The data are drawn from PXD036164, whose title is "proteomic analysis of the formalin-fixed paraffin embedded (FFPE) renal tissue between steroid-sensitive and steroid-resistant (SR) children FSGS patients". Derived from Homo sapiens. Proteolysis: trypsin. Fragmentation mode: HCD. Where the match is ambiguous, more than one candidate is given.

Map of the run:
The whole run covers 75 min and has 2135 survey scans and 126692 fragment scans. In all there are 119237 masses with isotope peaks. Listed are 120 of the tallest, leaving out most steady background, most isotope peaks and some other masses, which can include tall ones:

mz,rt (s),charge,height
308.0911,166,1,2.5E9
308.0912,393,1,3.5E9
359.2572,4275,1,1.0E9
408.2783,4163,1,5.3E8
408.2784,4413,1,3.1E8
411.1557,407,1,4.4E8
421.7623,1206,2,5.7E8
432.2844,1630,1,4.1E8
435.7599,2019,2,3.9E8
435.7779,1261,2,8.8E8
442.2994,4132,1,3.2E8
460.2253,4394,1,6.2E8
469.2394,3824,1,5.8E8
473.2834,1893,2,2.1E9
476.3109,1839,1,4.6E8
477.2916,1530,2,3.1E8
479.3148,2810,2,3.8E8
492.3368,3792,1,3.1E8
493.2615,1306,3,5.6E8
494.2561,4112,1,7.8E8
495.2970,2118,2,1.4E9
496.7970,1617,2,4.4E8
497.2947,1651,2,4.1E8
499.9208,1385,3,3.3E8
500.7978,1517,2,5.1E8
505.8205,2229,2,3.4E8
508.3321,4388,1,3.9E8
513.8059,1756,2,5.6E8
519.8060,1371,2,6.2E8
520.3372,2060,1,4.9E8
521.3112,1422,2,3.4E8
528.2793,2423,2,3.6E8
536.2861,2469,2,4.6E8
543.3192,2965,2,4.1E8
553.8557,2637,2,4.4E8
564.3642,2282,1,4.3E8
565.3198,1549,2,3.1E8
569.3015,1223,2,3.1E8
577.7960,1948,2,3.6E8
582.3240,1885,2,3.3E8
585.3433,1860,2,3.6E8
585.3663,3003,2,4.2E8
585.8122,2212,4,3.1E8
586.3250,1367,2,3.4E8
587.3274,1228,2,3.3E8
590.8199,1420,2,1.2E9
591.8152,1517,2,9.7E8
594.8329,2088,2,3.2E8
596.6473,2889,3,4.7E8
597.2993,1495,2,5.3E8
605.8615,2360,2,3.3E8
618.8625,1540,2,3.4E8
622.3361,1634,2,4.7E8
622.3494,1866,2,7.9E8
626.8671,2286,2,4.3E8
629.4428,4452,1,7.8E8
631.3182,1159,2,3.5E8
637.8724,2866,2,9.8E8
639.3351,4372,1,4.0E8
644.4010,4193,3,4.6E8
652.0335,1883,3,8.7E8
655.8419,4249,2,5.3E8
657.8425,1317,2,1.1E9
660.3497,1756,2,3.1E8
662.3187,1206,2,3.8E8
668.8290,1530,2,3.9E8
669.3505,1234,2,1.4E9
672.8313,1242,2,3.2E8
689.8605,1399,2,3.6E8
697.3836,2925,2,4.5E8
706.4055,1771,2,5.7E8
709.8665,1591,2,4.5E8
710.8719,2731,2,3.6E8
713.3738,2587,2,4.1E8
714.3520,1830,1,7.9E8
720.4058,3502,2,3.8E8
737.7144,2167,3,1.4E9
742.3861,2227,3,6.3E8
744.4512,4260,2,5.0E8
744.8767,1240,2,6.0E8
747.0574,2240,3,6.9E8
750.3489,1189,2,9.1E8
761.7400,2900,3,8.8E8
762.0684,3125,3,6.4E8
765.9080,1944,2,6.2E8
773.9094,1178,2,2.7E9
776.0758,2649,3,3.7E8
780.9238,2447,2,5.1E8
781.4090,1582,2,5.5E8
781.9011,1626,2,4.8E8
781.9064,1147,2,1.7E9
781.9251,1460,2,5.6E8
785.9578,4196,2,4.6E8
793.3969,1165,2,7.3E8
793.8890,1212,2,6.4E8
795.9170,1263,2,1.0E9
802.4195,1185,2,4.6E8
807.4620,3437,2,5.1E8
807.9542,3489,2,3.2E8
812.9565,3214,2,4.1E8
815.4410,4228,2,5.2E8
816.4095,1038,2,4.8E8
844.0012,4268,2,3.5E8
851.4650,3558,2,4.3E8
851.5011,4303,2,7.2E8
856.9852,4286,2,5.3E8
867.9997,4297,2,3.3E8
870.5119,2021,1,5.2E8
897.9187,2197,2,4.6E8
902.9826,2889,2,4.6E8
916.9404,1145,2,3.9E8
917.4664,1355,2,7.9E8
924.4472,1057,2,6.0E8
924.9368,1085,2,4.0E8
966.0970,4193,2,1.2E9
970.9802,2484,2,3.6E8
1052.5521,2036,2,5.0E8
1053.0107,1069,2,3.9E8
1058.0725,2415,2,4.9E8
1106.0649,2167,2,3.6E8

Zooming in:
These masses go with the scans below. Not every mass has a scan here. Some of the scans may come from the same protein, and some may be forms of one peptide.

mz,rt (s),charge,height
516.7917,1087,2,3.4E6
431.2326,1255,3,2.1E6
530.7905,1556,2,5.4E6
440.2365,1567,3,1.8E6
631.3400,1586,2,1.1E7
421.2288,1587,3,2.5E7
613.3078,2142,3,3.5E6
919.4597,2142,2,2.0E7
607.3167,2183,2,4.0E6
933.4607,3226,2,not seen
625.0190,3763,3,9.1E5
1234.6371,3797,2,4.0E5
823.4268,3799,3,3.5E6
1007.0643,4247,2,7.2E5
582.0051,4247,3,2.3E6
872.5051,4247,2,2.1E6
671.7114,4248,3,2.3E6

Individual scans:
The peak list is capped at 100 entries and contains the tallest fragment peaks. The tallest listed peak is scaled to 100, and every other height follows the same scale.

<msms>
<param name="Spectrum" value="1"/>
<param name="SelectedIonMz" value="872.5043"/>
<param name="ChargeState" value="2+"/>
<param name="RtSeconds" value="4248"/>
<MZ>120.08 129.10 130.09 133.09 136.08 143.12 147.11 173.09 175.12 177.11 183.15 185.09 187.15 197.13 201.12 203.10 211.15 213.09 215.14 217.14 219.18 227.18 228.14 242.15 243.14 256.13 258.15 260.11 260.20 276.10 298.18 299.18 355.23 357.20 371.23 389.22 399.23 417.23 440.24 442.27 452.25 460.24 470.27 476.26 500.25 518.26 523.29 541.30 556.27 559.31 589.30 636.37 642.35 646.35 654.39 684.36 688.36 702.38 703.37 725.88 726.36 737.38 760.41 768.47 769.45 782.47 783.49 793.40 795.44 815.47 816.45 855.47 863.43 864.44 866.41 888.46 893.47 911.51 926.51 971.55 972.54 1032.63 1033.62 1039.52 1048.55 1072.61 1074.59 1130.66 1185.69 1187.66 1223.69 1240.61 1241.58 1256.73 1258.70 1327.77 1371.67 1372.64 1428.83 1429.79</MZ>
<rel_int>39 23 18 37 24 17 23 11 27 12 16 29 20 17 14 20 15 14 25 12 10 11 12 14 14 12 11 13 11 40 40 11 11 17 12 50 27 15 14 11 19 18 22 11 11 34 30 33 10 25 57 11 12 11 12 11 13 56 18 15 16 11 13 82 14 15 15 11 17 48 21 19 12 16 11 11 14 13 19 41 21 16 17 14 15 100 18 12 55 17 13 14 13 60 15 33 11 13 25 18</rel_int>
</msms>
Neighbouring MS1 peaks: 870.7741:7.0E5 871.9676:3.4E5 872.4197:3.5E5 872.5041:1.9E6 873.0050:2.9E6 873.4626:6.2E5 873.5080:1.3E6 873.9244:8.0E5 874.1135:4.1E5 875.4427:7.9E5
Leading candidate: TTLTAAITK(fo)ILAEGGGAK
Posterior probability: 90%
Protein: Elongation factor Tu, mitochondrial (TUFM, P49411)
Annotated peaks: 147.11 (y1), 389.22 (y5), 518.26 (y6), 589.30 (y7), 702.38 (y8), 815.47 (y9), 971.55 (y10), 1072.61 (y11), 1185.69 (y12), 1256.73 (y13), 1327.77 (y14), 1428.83 (y15), 203.10 (b2), 417.23 (b4), 559.31 (b6), 129.10 (y1-H2O), 130.09 (y1-NH3), 201.12 (y2-NH3), 258.15 (y3-NH3), 500.25 (y6-H2O), 684.36 (y8-H2O), 185.09 (b2-H2O), 298.18 (b3-H2O), 399.23 (b4-H2O), 470.27 (b5-H2O), 541.30 (b6-H2O), 654.39 (b7-H2O), 911.51 (b9-H2O), 173.09 (int. TA), 187.15 (int. TL-CO), 197.13 (int. TL-H2O), 215.14 (int. TL), 227.18 (int. IL), 442.27 (int. AITK(fo))

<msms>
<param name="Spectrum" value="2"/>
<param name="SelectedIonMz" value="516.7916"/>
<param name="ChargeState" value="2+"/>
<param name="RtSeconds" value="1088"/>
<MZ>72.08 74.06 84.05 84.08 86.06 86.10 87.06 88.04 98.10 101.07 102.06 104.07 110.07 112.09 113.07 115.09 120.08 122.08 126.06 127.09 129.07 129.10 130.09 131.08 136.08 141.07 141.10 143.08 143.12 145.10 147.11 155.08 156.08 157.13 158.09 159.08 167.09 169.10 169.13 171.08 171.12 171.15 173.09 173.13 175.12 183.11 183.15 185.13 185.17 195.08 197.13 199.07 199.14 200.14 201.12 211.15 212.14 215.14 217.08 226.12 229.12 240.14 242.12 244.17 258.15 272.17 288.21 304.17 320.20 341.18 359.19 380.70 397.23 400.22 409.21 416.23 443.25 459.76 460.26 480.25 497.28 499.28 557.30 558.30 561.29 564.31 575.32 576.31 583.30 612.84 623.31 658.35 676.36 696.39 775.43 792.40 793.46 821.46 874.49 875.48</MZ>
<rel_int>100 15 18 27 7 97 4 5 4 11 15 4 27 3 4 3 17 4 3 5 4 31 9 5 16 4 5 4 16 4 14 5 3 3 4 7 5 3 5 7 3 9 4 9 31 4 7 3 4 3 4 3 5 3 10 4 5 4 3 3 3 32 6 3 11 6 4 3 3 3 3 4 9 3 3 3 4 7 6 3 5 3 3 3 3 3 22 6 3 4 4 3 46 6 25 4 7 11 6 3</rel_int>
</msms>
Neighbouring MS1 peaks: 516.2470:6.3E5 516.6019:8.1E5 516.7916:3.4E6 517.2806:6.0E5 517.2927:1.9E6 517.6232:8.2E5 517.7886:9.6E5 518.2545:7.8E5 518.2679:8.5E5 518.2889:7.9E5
Leading candidate: GTVVTGTLER
Posterior probability: 99%
Protein: Elongation factor Tu, mitochondrial (TUFM, P49411)
Annotated peaks: 175.12 (y1), 575.32 (y5), 676.36 (y6), 775.43 (y7), 159.08 (b2), 258.15 (b3), 158.09 (y1-NH3), 400.22 (y3-NH3), 557.30 (y5-H2O), 558.30 (y5-NH3), 658.35 (y6-H2O), 141.07 (b2-H2O), 240.14 (b3-H2O), 497.28 (b6-H2O), 131.08 (a2), 173.13 (int. TV-CO), 183.11 (int. TV-H2O), 197.13 (int. TL-H2O), 199.14 (int. VV), 201.12 (int. TV), 215.14 (int. TL), 359.19 (int. VTGT), 72.08 (imm V), 74.06 (imm T), 84.05 (imm E-H2O), 86.10 (imm L/I), 102.06 (imm E)

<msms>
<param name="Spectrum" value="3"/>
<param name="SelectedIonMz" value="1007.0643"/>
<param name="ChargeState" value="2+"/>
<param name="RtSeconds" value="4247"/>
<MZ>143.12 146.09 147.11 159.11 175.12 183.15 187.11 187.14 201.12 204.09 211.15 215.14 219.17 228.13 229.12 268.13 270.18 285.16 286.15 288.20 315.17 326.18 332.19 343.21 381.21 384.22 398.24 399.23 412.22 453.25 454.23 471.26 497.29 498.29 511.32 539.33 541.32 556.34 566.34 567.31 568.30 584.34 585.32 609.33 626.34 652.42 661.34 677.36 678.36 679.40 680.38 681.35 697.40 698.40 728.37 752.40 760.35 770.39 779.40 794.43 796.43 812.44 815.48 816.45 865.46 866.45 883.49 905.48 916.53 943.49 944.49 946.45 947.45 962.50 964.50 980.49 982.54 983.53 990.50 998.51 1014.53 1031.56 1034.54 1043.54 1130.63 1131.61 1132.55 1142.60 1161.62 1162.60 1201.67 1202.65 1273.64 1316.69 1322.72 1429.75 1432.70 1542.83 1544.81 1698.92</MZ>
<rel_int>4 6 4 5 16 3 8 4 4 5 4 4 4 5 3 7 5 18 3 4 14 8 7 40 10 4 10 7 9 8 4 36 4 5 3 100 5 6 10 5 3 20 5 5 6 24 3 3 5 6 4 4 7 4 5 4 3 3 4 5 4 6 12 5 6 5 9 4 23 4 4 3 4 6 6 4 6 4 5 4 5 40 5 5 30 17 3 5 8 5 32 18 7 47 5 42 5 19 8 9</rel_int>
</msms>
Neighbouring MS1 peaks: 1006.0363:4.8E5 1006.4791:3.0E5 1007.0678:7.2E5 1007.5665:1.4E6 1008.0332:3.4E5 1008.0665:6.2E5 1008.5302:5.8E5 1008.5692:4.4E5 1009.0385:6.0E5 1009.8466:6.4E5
Leading candidate: SVQK(fo)LLDAVDTYIPVPAR
Posterior probability: 90%
Protein: Elongation factor Tu, mitochondrial (TUFM, P49411)
Annotated peaks: 175.12 (y1), 343.21 (y3), 539.33 (y5), 652.42 (y6), 815.48 (y7), 916.53 (y8), 1031.56 (y9), 1130.63 (y10), 1201.67 (y11), 1316.69 (y12), 1429.75 (y13), 187.11 (b2), 315.17 (b3), 471.26 (b4), 584.34 (b5), 883.49 (b8), 982.54 (b9), 681.35 (b12++), 326.18 (y3-NH3), 1014.53 (y9-NH3), 905.48 (y16-NH3++), 453.25 (b4-H2O), 454.23 (b4-NH3), 567.31 (b5-NH3), 866.45 (b8-NH3), 159.11 (a2), 183.15 (int. IP-CO), 201.12 (int. LD-CO), 211.15 (int. IP), 228.13 (int. VQ), 229.12 (int. LD), 270.18 (int. K(fo)L), 285.16 (int. QK(fo)), 398.24 (int. QK(fo)L), 399.23 (int. LDAV)

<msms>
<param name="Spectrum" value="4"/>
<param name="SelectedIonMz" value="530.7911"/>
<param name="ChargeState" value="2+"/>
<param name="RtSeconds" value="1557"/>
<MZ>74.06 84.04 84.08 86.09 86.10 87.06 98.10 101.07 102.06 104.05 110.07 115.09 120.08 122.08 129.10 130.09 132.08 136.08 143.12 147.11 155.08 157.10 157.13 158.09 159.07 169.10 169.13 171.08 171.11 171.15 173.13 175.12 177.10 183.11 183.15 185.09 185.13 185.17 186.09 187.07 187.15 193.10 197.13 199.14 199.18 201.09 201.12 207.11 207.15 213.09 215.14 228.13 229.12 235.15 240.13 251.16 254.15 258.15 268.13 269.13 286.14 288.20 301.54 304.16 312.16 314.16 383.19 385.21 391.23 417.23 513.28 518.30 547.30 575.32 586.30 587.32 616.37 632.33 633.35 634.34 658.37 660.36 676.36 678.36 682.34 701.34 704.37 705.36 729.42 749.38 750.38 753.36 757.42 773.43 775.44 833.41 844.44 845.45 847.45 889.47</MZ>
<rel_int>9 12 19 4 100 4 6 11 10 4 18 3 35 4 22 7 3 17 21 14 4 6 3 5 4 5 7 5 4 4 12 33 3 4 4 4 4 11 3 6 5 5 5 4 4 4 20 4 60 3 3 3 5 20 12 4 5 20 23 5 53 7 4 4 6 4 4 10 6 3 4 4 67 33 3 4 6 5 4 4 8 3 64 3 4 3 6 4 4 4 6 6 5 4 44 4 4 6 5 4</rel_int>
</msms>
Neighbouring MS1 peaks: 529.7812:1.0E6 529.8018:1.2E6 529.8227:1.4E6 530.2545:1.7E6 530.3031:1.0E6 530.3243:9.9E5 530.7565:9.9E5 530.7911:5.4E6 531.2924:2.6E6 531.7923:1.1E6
Compared with scan 2, this peptide measures about 28.00 Da heavier. Shared peaks include scan 2's y1, y5, y6 and y7. Moved by the same mass: scan 2's b2 to 187.07, b3 to 286.14.
Leading candidate: (fo)-GTVVTGTLER
Posterior probability: 80%
Next best: other 20%
Protein: Elongation factor Tu, mitochondrial (TUFM, P49411), if the peptide is right
Annotated peaks: 175.12 (y1), 304.16 (y2), 518.30 (y4), 575.32 (y5), 676.36 (y6), 775.44 (y7), 187.07 (b2), 286.14 (b3), 385.21 (b4), 757.42 (b8), 158.09 (y1-NH3), 268.13 (b3-H2O), 258.15 (a3), 729.42 (a8), 74.06 (imm T), 84.04 (imm E-H2O), 86.10 (imm L/I), 102.06 (imm E)

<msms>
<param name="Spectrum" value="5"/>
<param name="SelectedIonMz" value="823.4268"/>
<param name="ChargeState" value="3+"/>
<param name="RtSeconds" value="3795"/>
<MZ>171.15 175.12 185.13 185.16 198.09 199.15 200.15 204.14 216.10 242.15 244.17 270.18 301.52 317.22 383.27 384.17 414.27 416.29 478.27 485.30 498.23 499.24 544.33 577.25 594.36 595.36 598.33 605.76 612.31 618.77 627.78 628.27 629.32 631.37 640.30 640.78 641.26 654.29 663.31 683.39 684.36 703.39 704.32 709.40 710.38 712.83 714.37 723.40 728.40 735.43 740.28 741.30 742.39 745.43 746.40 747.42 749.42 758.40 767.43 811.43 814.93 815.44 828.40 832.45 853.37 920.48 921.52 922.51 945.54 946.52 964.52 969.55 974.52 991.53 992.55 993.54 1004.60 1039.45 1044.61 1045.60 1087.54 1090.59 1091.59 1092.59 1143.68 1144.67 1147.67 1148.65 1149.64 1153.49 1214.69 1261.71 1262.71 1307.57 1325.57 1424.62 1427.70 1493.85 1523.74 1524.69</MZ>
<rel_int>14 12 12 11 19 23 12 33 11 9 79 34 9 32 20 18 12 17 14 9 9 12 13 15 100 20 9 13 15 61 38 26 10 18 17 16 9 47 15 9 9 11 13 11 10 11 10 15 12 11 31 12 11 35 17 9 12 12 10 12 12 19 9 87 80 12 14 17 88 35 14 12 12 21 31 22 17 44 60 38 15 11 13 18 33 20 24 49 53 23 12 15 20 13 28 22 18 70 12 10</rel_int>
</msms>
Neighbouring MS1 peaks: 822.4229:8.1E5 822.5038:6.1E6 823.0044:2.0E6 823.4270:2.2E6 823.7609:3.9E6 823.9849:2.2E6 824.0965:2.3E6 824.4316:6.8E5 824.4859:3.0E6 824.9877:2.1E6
Leading candidate: DSEHGDVLWNTAVVISNSGAVLGK
Posterior probability: 99%
Protein: Beta-ureidopropionase (UPB1, Q9UBR1)
Annotated peaks: 204.14 (y2), 317.22 (y3), 416.29 (y4), 244.17 (y5++), 631.37 (y7), 745.43 (y8), 832.45 (y9), 945.54 (y10), 1044.61 (y11), 1143.68 (y12), 740.28 (b7), 853.37 (b8), 1039.45 (b9), 1153.49 (b10), 577.25 (b10++), 627.78 (b11++), 1325.57 (b12), 1424.62 (b13), 712.83 (b13++), 1523.74 (b14), 728.40 (y8-NH3), 815.44 (y9-NH3), 991.53 (y20-H2O++), 618.77 (b11-H2O++), 1307.57 (b12-H2O), 654.29 (b12-H2O++), 704.32 (b13-NH3++), 171.15 (int. VV-CO), 199.15 (int. VV), 270.18 (int. AVV), 383.27 (int. AVVI)

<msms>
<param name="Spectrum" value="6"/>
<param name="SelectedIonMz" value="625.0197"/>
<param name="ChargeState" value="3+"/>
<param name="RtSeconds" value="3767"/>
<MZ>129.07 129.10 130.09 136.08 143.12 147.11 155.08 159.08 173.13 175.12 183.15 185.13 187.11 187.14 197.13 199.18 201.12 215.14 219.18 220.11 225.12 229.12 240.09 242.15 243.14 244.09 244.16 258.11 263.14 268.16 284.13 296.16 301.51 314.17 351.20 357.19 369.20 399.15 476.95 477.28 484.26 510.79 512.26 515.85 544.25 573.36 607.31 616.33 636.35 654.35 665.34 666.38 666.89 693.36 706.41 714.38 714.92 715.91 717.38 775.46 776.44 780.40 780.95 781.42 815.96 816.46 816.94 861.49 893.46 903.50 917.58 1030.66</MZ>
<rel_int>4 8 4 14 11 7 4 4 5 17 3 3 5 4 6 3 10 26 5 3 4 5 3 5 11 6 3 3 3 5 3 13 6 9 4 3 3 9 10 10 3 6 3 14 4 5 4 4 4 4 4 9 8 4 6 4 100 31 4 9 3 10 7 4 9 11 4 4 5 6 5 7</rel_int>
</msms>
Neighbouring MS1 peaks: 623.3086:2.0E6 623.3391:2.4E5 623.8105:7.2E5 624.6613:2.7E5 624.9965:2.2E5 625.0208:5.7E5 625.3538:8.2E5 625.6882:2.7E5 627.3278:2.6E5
Leading candidate: ELAMPGEDLK(me)FNLILR
Posterior probability: 75%
Next best: other 25%
Protein: Elongation factor Tu, mitochondrial (TUFM, P49411), if the peptide is right
Annotated peaks: 175.12 (y1), 515.85 (y8++), 573.36 (y9++), 666.38 (y11++), 714.92 (y12++), 815.96 (y14++), 243.14 (b2), 314.17 (b3), 706.41 (y12-NH3++), 225.12 (b2-H2O), 296.16 (b3-H2O), 215.14 (a2), 155.08 (int. PG), 185.13 (int. LA), 201.12 (int. DL-CO), 229.12 (int. DL), 284.13 (int. PGE), 399.15 (int. PGED), 654.35 (int. PGEDLK(me)), 816.46 (y14++ M+1)

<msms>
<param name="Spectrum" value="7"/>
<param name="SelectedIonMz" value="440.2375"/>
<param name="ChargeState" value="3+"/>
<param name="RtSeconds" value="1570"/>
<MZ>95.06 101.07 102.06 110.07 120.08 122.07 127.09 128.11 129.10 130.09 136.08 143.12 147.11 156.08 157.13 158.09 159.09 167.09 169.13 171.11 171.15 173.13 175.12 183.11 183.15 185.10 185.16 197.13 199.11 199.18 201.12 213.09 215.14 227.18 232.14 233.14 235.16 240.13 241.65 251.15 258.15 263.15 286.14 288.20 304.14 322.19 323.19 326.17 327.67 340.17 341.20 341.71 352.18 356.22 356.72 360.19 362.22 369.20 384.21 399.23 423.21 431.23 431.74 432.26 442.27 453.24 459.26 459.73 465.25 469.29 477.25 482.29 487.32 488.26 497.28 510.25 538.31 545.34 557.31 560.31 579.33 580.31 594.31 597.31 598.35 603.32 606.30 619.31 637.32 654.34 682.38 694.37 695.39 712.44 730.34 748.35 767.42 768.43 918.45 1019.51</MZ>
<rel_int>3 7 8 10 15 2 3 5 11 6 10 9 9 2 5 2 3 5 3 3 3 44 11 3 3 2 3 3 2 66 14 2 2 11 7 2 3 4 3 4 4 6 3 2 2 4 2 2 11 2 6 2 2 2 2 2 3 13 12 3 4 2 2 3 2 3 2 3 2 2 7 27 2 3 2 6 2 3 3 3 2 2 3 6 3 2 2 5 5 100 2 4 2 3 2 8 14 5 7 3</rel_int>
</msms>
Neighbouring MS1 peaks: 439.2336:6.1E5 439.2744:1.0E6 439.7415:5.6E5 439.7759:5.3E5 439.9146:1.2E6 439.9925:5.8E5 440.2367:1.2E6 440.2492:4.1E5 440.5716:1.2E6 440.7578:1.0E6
Leading candidate: TVVTGIEMFH(cam)K
Posterior probability: 75%
Next best: other 25%
Protein: Elongation factor Tu, mitochondrial (TUFM, P49411), if the peptide is right
Annotated peaks: 147.11 (y1), 341.20 (y2), 488.26 (y3), 619.31 (y4), 748.35 (y5), 918.45 (y7), 459.73 (y7++), 1019.51 (y8), 510.25 (y8++), 201.12 (b2), 129.10 (y1-H2O), 130.09 (y1-NH3), 323.19 (y2-H2O), 730.34 (y5-H2O), 183.11 (b2-H2O), 682.38 (b7-H2O), 173.13 (a2), 258.15 (int. VTG), 102.06 (imm E), 110.07 (imm H), 120.08 (imm F)

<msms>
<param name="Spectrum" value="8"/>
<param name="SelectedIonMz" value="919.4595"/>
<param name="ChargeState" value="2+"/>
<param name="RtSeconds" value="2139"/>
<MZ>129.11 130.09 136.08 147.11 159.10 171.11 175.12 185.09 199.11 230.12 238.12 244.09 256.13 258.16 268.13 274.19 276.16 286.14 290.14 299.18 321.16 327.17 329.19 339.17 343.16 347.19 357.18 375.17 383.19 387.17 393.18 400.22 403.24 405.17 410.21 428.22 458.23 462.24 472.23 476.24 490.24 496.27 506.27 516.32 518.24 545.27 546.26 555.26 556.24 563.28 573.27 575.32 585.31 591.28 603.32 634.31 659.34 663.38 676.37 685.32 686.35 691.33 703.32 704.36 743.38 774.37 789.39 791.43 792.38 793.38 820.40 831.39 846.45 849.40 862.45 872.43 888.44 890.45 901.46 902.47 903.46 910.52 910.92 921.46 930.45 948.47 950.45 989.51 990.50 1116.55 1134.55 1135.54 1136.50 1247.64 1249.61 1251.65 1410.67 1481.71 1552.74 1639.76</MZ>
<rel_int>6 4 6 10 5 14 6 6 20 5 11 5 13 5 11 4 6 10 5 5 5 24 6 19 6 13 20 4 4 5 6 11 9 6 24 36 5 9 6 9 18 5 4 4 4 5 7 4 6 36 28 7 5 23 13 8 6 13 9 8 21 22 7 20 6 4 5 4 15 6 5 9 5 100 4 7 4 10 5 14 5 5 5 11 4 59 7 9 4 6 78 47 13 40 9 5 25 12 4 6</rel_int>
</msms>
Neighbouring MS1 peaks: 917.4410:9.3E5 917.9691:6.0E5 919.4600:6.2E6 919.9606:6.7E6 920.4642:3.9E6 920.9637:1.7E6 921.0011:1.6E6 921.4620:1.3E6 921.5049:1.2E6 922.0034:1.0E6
Leading candidate: TPSAAYLWVGTGASEAEK
Posterior probability: 99%
Protein: Gelsolin (GSN, P06396)
Annotated peaks: 147.11 (y1), 276.16 (y2), 347.19 (y3), 476.24 (y4), 563.28 (y5), 634.31 (y6), 691.33 (y7), 792.38 (y8), 849.40 (y9), 948.47 (y10), 1134.55 (y11), 1247.64 (y12), 1410.67 (y13), 1481.71 (y14), 820.40 (y16++), 199.11 (b2), 286.14 (b3), 357.18 (b4), 428.22 (b5), 591.28 (b6), 704.36 (b7), 890.45 (b8), 989.51 (b9), 329.19 (y3-H2O), 458.23 (y4-H2O), 545.27 (y5-H2O), 774.37 (y8-H2O), 831.39 (y9-H2O), 930.45 (y10-H2O), 1116.55 (y11-H2O), 268.13 (b3-H2O), 339.17 (b4-H2O), 410.21 (b5-H2O), 573.27 (b6-H2O), 686.35 (b7-H2O), 872.43 (b8-H2O), 171.11 (a2), 400.22 (a5), 676.37 (a7), 862.45 (a8), 185.09 (int. PS), 230.12 (int. SAA), 238.12 (int. PSA-H2O), 256.13 (int. PSA), 327.17 (int. PSAA), 393.18 (int. SAAY), 490.24 (int. PSAAY), 603.32 (int. PSAAYL), 136.08 (imm Y)

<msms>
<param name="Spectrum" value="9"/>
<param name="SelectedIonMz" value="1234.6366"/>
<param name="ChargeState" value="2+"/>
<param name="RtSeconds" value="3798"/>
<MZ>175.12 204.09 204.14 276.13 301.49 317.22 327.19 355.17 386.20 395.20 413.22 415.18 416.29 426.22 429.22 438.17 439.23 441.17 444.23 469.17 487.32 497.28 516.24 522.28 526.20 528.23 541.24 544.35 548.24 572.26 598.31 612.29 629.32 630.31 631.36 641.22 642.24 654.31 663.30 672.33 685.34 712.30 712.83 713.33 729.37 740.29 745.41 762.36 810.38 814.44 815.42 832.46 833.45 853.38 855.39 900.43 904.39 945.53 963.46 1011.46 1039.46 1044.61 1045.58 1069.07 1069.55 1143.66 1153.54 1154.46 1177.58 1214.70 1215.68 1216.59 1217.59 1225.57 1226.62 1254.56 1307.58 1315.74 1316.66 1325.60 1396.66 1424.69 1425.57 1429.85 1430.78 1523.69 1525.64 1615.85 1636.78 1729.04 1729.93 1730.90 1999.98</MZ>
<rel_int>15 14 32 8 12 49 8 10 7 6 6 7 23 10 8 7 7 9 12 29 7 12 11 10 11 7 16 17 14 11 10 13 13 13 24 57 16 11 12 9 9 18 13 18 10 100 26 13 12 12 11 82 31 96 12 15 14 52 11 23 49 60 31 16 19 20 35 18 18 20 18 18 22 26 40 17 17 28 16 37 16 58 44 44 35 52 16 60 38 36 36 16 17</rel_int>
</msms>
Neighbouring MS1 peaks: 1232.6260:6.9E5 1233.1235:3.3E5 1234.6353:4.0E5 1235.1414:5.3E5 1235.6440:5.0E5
The same neutral mass as scan 5, at another charge and at about the same time. Shared peaks include that scan's b13++, y2, y3, y4, y9, y10, y11 and y12.
Leading candidate: DSEHGDVLWNTAVVISNSGAVLGK
Posterior probability: 99%
Protein: Beta-ureidopropionase (UPB1, Q9UBR1)
Annotated peaks: 204.14 (y2), 317.22 (y3), 416.29 (y4), 487.32 (y5), 544.35 (y6), 745.41 (y8), 832.46 (y9), 945.53 (y10), 1044.61 (y11), 1143.66 (y12), 1214.70 (y13), 1315.74 (y14), 1069.07 (y21++), 469.17 (b4), 641.22 (b6), 740.29 (b7), 853.38 (b8), 1039.46 (b9), 1254.56 (b11), 663.30 (b12++), 712.83 (b13++), 1523.69 (b14), 762.36 (b14++), 1636.78 (b15), 814.44 (y9-H2O), 815.42 (y9-NH3), 1307.58 (b12-H2O), 810.38 (b15-NH3++), 712.30 (a7), 1011.46 (a9), 713.33 (b13++ M+1)

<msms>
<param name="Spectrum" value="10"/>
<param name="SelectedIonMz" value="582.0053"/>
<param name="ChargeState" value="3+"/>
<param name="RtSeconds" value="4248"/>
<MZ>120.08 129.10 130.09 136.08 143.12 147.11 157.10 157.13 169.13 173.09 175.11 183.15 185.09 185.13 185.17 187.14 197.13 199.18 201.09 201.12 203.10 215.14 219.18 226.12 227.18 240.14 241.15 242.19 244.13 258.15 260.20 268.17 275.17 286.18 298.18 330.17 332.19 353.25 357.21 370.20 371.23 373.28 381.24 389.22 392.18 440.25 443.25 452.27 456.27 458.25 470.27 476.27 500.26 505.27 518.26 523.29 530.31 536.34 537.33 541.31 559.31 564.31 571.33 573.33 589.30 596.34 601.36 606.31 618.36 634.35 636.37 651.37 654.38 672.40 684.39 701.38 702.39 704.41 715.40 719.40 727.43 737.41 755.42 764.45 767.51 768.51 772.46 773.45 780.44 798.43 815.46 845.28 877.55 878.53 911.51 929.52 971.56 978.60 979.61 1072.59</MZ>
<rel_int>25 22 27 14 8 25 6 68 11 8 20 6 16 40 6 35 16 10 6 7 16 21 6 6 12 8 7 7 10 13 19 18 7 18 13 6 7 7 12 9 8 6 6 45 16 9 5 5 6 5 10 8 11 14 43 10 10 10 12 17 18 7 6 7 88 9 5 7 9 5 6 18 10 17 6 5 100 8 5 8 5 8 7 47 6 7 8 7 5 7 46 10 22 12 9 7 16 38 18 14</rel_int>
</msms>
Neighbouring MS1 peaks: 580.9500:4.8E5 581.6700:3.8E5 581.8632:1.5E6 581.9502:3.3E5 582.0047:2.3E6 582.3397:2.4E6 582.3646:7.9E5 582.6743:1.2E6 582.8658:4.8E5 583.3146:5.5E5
The same neutral mass as scan 1, in a different charge state and at about the same time. Recurring here: that scan's y1, y5, y6, y7, y8, y9, y10 and y11.
Leading candidate: TTLTAAITK(fo)ILAEGGGAK
Posterior probability: 90%
Protein: Elongation factor Tu, mitochondrial (TUFM, P49411)
Annotated peaks: 147.11 (y1), 275.17 (y3), 332.19 (y4), 389.22 (y5), 518.26 (y6), 589.30 (y7), 702.39 (y8), 815.46 (y9), 971.56 (y10), 1072.59 (y11), 203.10 (b2), 559.31 (b6), 672.40 (b7), 773.45 (b8), 929.52 (b9), 129.10 (y1-H2O), 130.09 (y1-NH3), 201.12 (y2-NH3), 258.15 (y3-NH3), 500.26 (y6-H2O), 798.43 (y9-NH3), 185.09 (b2-H2O), 298.18 (b3-H2O), 541.31 (b6-H2O), 654.38 (b7-H2O), 755.42 (b8-H2O), 911.51 (b9-H2O), 456.27 (b9-H2O++), 157.13 (int. AI-CO), 173.09 (int. TA), 185.13 (int. AI), 187.14 (int. TL-CO), 197.13 (int. TL-H2O), 199.18 (int. IL-CO), 201.09 (int. AE), 215.14 (int. TL), 226.12 (int. TAA-H2O), 227.18 (int. IL), 244.13 (int. TAA), 357.21 (int. LTAA), 371.23 (int. ITK(fo))

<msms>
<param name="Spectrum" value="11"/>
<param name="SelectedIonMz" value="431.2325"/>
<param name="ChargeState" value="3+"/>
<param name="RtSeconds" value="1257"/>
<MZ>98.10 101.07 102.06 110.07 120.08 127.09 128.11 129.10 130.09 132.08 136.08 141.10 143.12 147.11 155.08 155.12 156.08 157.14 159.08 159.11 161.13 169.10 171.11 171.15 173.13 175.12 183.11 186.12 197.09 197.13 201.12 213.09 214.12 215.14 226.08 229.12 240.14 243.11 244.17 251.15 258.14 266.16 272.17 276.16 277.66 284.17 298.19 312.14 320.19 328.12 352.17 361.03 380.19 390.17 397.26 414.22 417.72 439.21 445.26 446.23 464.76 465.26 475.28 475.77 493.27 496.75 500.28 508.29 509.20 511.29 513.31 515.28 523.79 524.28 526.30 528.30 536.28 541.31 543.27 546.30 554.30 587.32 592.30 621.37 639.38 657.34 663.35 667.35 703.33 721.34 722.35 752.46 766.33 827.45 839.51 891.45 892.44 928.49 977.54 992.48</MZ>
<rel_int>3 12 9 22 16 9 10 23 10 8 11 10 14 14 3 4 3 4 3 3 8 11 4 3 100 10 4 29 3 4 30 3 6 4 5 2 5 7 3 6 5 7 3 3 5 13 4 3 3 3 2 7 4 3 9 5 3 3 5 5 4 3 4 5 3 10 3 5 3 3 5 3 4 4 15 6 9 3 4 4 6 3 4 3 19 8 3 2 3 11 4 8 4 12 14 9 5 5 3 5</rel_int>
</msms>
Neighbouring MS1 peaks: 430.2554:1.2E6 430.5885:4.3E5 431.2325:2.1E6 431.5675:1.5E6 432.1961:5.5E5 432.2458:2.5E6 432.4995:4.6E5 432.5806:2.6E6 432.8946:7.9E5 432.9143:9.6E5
Leading candidate: TVVTGIE(me)M(ox)FHK
Posterior probability: 50%
Next best: other 50%
Protein: Elongation factor Tu, mitochondrial (TUFM, P49411), if the peptide is right
Annotated peaks: 147.11 (y1), 284.17 (y2), 721.34 (y5), 417.72 (y6++), 891.45 (y7), 446.23 (y7++), 992.48 (y8), 496.75 (y8++), 201.12 (b2), 129.10 (y1-H2O), 130.09 (y1-NH3), 266.16 (y2-H2O), 414.22 (y3-NH3), 657.34 (y5-CH4SO), 703.33 (y5-H2O), 352.17 (y5-H2O++), 827.45 (y7-CH4SO), 928.49 (y8-CH4SO), 587.32 (y10-NH3++), 183.11 (b2-H2O), 173.13 (a2), 240.14 (int. VTG-H2O), 258.14 (int. VTG), 110.07 (imm H), 120.08 (imm F)

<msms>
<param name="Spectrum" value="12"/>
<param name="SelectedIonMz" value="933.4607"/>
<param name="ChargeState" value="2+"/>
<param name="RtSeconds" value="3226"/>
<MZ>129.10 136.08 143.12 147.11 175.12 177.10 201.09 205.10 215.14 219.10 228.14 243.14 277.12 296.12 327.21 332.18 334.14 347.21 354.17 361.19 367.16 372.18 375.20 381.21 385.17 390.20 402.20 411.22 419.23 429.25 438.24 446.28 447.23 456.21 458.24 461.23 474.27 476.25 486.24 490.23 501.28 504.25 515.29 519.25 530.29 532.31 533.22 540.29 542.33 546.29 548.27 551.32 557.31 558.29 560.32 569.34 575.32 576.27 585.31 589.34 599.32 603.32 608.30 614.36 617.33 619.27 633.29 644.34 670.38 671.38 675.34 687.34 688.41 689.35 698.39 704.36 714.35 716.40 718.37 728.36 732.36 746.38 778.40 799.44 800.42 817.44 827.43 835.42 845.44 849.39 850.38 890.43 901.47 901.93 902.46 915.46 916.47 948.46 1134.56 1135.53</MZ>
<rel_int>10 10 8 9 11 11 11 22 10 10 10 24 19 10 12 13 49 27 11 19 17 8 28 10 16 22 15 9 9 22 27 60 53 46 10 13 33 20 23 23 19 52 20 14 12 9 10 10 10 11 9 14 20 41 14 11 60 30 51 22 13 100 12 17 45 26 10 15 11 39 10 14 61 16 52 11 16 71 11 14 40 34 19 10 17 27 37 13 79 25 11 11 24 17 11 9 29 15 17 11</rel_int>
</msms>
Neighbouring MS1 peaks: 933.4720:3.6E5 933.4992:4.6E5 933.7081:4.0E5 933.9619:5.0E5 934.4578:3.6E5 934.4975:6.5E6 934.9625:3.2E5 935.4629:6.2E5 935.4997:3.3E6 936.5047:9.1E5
Leading candidate: (fo)-TPSAAYLWVGTGASEAEK
Posterior probability: 40%
Next best: other 60%
Protein: Gelsolin (GSN, P06396), if the peptide is right
Annotated peaks: 147.11 (y1), 849.39 (y9), 948.46 (y10), 1134.56 (y11), 385.17 (b4), 456.21 (b5), 619.27 (b6), 732.36 (b7), 129.10 (y1-H2O), 296.12 (b3-H2O), 367.16 (b4-H2O), 714.35 (b7-H2O), 704.36 (a7), 136.08 (imm Y)

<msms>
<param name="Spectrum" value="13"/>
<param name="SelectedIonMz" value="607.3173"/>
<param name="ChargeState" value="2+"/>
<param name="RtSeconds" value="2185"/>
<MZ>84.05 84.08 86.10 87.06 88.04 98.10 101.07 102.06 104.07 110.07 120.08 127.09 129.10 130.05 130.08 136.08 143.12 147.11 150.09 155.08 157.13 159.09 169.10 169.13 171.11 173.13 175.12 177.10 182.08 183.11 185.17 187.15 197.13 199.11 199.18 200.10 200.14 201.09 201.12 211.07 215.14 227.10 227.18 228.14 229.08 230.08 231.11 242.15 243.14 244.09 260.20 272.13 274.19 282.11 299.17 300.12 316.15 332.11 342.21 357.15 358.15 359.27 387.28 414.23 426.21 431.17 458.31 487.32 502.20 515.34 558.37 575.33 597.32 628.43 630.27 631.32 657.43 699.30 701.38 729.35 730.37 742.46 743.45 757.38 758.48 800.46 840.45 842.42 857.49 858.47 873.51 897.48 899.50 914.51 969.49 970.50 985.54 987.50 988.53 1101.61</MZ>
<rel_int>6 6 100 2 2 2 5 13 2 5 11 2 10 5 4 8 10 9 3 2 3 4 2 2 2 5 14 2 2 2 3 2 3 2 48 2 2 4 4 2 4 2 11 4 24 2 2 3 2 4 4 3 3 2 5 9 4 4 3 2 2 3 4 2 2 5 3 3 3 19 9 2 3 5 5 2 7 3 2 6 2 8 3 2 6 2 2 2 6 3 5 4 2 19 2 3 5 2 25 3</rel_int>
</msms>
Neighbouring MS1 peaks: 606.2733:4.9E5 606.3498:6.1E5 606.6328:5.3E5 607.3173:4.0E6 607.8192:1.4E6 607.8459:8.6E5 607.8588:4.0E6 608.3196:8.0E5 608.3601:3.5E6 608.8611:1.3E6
Leading candidate: (fo)-AEAGDNLGALVR
Posterior probability: 85%
Next best: other 15%
Protein: Elongation factor Tu, mitochondrial (TUFM, P49411)
Annotated peaks: 175.12 (y1), 274.19 (y2), 387.28 (y3), 458.31 (y4), 515.34 (y5), 628.43 (y6), 742.46 (y7), 857.49 (y8), 914.51 (y9), 985.54 (y10), 229.08 (b2), 300.12 (b3), 357.15 (b4), 699.30 (b7), 840.45 (y8-NH3), 897.48 (y9-NH3), 211.07 (b2-H2O), 282.11 (b3-H2O), 201.09 (a2), 272.13 (a3), 242.15 (int. LGA), 84.05 (imm E-H2O), 86.10 (imm L/I), 87.06 (imm N), 88.04 (imm D), 102.06 (imm E)

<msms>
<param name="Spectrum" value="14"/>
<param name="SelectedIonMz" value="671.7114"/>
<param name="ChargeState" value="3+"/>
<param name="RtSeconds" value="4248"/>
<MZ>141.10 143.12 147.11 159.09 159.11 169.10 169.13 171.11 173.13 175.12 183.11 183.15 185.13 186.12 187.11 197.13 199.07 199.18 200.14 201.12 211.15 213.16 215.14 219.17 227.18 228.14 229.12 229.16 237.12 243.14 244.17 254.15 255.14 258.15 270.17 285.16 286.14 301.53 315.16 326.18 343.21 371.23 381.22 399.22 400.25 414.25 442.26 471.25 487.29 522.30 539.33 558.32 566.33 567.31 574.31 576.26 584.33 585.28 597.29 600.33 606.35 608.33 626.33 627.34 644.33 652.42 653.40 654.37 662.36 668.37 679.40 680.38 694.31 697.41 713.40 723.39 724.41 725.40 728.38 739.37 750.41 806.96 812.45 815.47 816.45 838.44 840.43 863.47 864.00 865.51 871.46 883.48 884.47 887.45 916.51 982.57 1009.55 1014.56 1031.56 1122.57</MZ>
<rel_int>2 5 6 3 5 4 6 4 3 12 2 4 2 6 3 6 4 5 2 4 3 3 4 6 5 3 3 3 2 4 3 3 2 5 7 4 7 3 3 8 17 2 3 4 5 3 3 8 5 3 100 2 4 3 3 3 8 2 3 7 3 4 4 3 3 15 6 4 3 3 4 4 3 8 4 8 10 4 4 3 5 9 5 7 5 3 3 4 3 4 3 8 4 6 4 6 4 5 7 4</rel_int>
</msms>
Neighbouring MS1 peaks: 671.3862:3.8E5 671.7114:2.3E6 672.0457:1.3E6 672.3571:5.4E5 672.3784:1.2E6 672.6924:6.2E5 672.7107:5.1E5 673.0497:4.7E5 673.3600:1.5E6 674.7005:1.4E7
The same neutral mass as scan 3, in a different charge state and at about the same time. The peaks in common include that scan's b8, y1, y3, y5, y6, y7, y8 and y9.
Leading candidate: SVQK(fo)LLDAVDTYIPVPAR
Posterior probability: 85%
Next best: other 15%
Protein: Elongation factor Tu, mitochondrial (TUFM, P49411)
Annotated peaks: 175.12 (y1), 343.21 (y3), 539.33 (y5), 270.17 (y5++), 652.42 (y6), 815.47 (y7), 916.51 (y8), 1031.56 (y9), 187.11 (b2), 315.16 (b3), 471.25 (b4), 584.33 (b5), 812.45 (b7), 883.48 (b8), 982.57 (b9), 884.47 (b16++), 326.18 (y3-NH3), 522.30 (y5-NH3), 169.10 (b2-H2O), 566.33 (b5-H2O), 567.31 (b5-NH3), 680.38 (b6-NH3), 159.11 (a2), 143.12 (int. AV-CO), 169.13 (int. PV-CO), 171.11 (int. AV), 183.15 (int. IP-CO), 197.13 (int. PV), 201.12 (int. LD-CO), 211.15 (int. IP), 229.12 (int. LD), 285.16 (int. QK(fo)), 286.14 (int. DAV), 399.22 (int. LDAV)

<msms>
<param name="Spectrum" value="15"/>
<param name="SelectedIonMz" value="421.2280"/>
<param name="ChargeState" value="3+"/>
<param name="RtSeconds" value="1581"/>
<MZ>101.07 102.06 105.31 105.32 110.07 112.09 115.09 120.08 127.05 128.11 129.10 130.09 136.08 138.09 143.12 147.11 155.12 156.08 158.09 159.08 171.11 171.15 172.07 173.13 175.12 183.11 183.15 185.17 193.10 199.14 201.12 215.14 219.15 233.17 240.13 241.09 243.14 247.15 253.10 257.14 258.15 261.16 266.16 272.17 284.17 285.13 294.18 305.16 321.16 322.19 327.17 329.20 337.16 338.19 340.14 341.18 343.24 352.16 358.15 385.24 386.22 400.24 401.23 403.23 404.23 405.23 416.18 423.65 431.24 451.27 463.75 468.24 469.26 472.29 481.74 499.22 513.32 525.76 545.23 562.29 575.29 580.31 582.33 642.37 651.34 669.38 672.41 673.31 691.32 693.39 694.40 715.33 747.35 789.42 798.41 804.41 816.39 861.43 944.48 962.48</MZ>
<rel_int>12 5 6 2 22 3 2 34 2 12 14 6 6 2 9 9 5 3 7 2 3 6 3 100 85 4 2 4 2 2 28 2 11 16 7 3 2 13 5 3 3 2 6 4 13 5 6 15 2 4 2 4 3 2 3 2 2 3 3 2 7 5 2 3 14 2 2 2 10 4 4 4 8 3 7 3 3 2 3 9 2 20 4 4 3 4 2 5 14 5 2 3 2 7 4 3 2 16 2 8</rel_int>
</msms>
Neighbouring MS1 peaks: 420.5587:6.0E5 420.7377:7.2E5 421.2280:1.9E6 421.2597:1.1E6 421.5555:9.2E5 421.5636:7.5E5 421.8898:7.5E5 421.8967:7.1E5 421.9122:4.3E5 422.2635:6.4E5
Leading candidate: TVVTGIEMFHK
Posterior probability: 99%
Protein: Elongation factor Tu, mitochondrial (TUFM, P49411)
Annotated peaks: 147.11 (y1), 284.17 (y2), 431.24 (y3), 562.29 (y4), 691.32 (y5), 804.41 (y6), 861.43 (y7), 962.48 (y8), 481.74 (y8++), 201.12 (b2), 129.10 (y1-H2O), 130.09 (y1-NH3), 266.16 (y2-H2O), 673.31 (y5-H2O), 337.16 (y5-H2O++), 944.48 (y8-H2O), 183.11 (b2-H2O), 173.13 (a2), 240.13 (int. VTG-H2O), 258.15 (int. VTG), 416.18 (int. MFH), 102.06 (imm E), 110.07 (imm H), 120.08 (imm F)

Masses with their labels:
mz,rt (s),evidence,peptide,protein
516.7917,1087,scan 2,GTVVTGTLER,TUFM
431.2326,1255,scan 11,TVVTGIE(me)M(ox)FHK (uncertain),"TUFM, if the peptide is right"
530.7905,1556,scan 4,(fo)-GTVVTGTLER (uncertain),"TUFM, if the peptide is right"
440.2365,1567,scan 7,TVVTGIEMFH(cam)K (uncertain),"TUFM, if the peptide is right"
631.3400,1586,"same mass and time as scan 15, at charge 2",TVVTGIEMFHK,TUFM
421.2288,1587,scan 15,TVVTGIEMFHK,TUFM
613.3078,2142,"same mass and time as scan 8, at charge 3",TPSAAYLWVGTGASEAEK,GSN
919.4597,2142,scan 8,TPSAAYLWVGTGASEAEK,GSN
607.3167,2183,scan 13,(fo)-AEAGDNLGALVR,TUFM
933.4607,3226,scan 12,(fo)-TPSAAYLWVGTGASEAEK (only a guess),"GSN, if the peptide is right"
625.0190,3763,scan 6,ELAMPGEDLK(me)FNLILR (uncertain),"TUFM, if the peptide is right"
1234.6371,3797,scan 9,DSEHGDVLWNTAVVISNSGAVLGK,UPB1
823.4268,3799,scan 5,DSEHGDVLWNTAVVISNSGAVLGK,UPB1
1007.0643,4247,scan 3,SVQK(fo)LLDAVDTYIPVPAR,TUFM
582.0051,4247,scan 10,TTLTAAITK(fo)ILAEGGGAK,TUFM
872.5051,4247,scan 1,TTLTAAITK(fo)ILAEGGGAK,TUFM
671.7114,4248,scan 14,SVQK(fo)LLDAVDTYIPVPAR,TUFM

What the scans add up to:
- Scans 1, 2, 3, 10, 13, 14 and 15: 5 peptides of Elongation factor Tu, mitochondrial (TUFM, P49411). These scans cover residues 74-91, 238-255, 275-284, 304-314 and 319-330 of its 455 residues. Scans 4, 6, 7 and 11 may belong here too.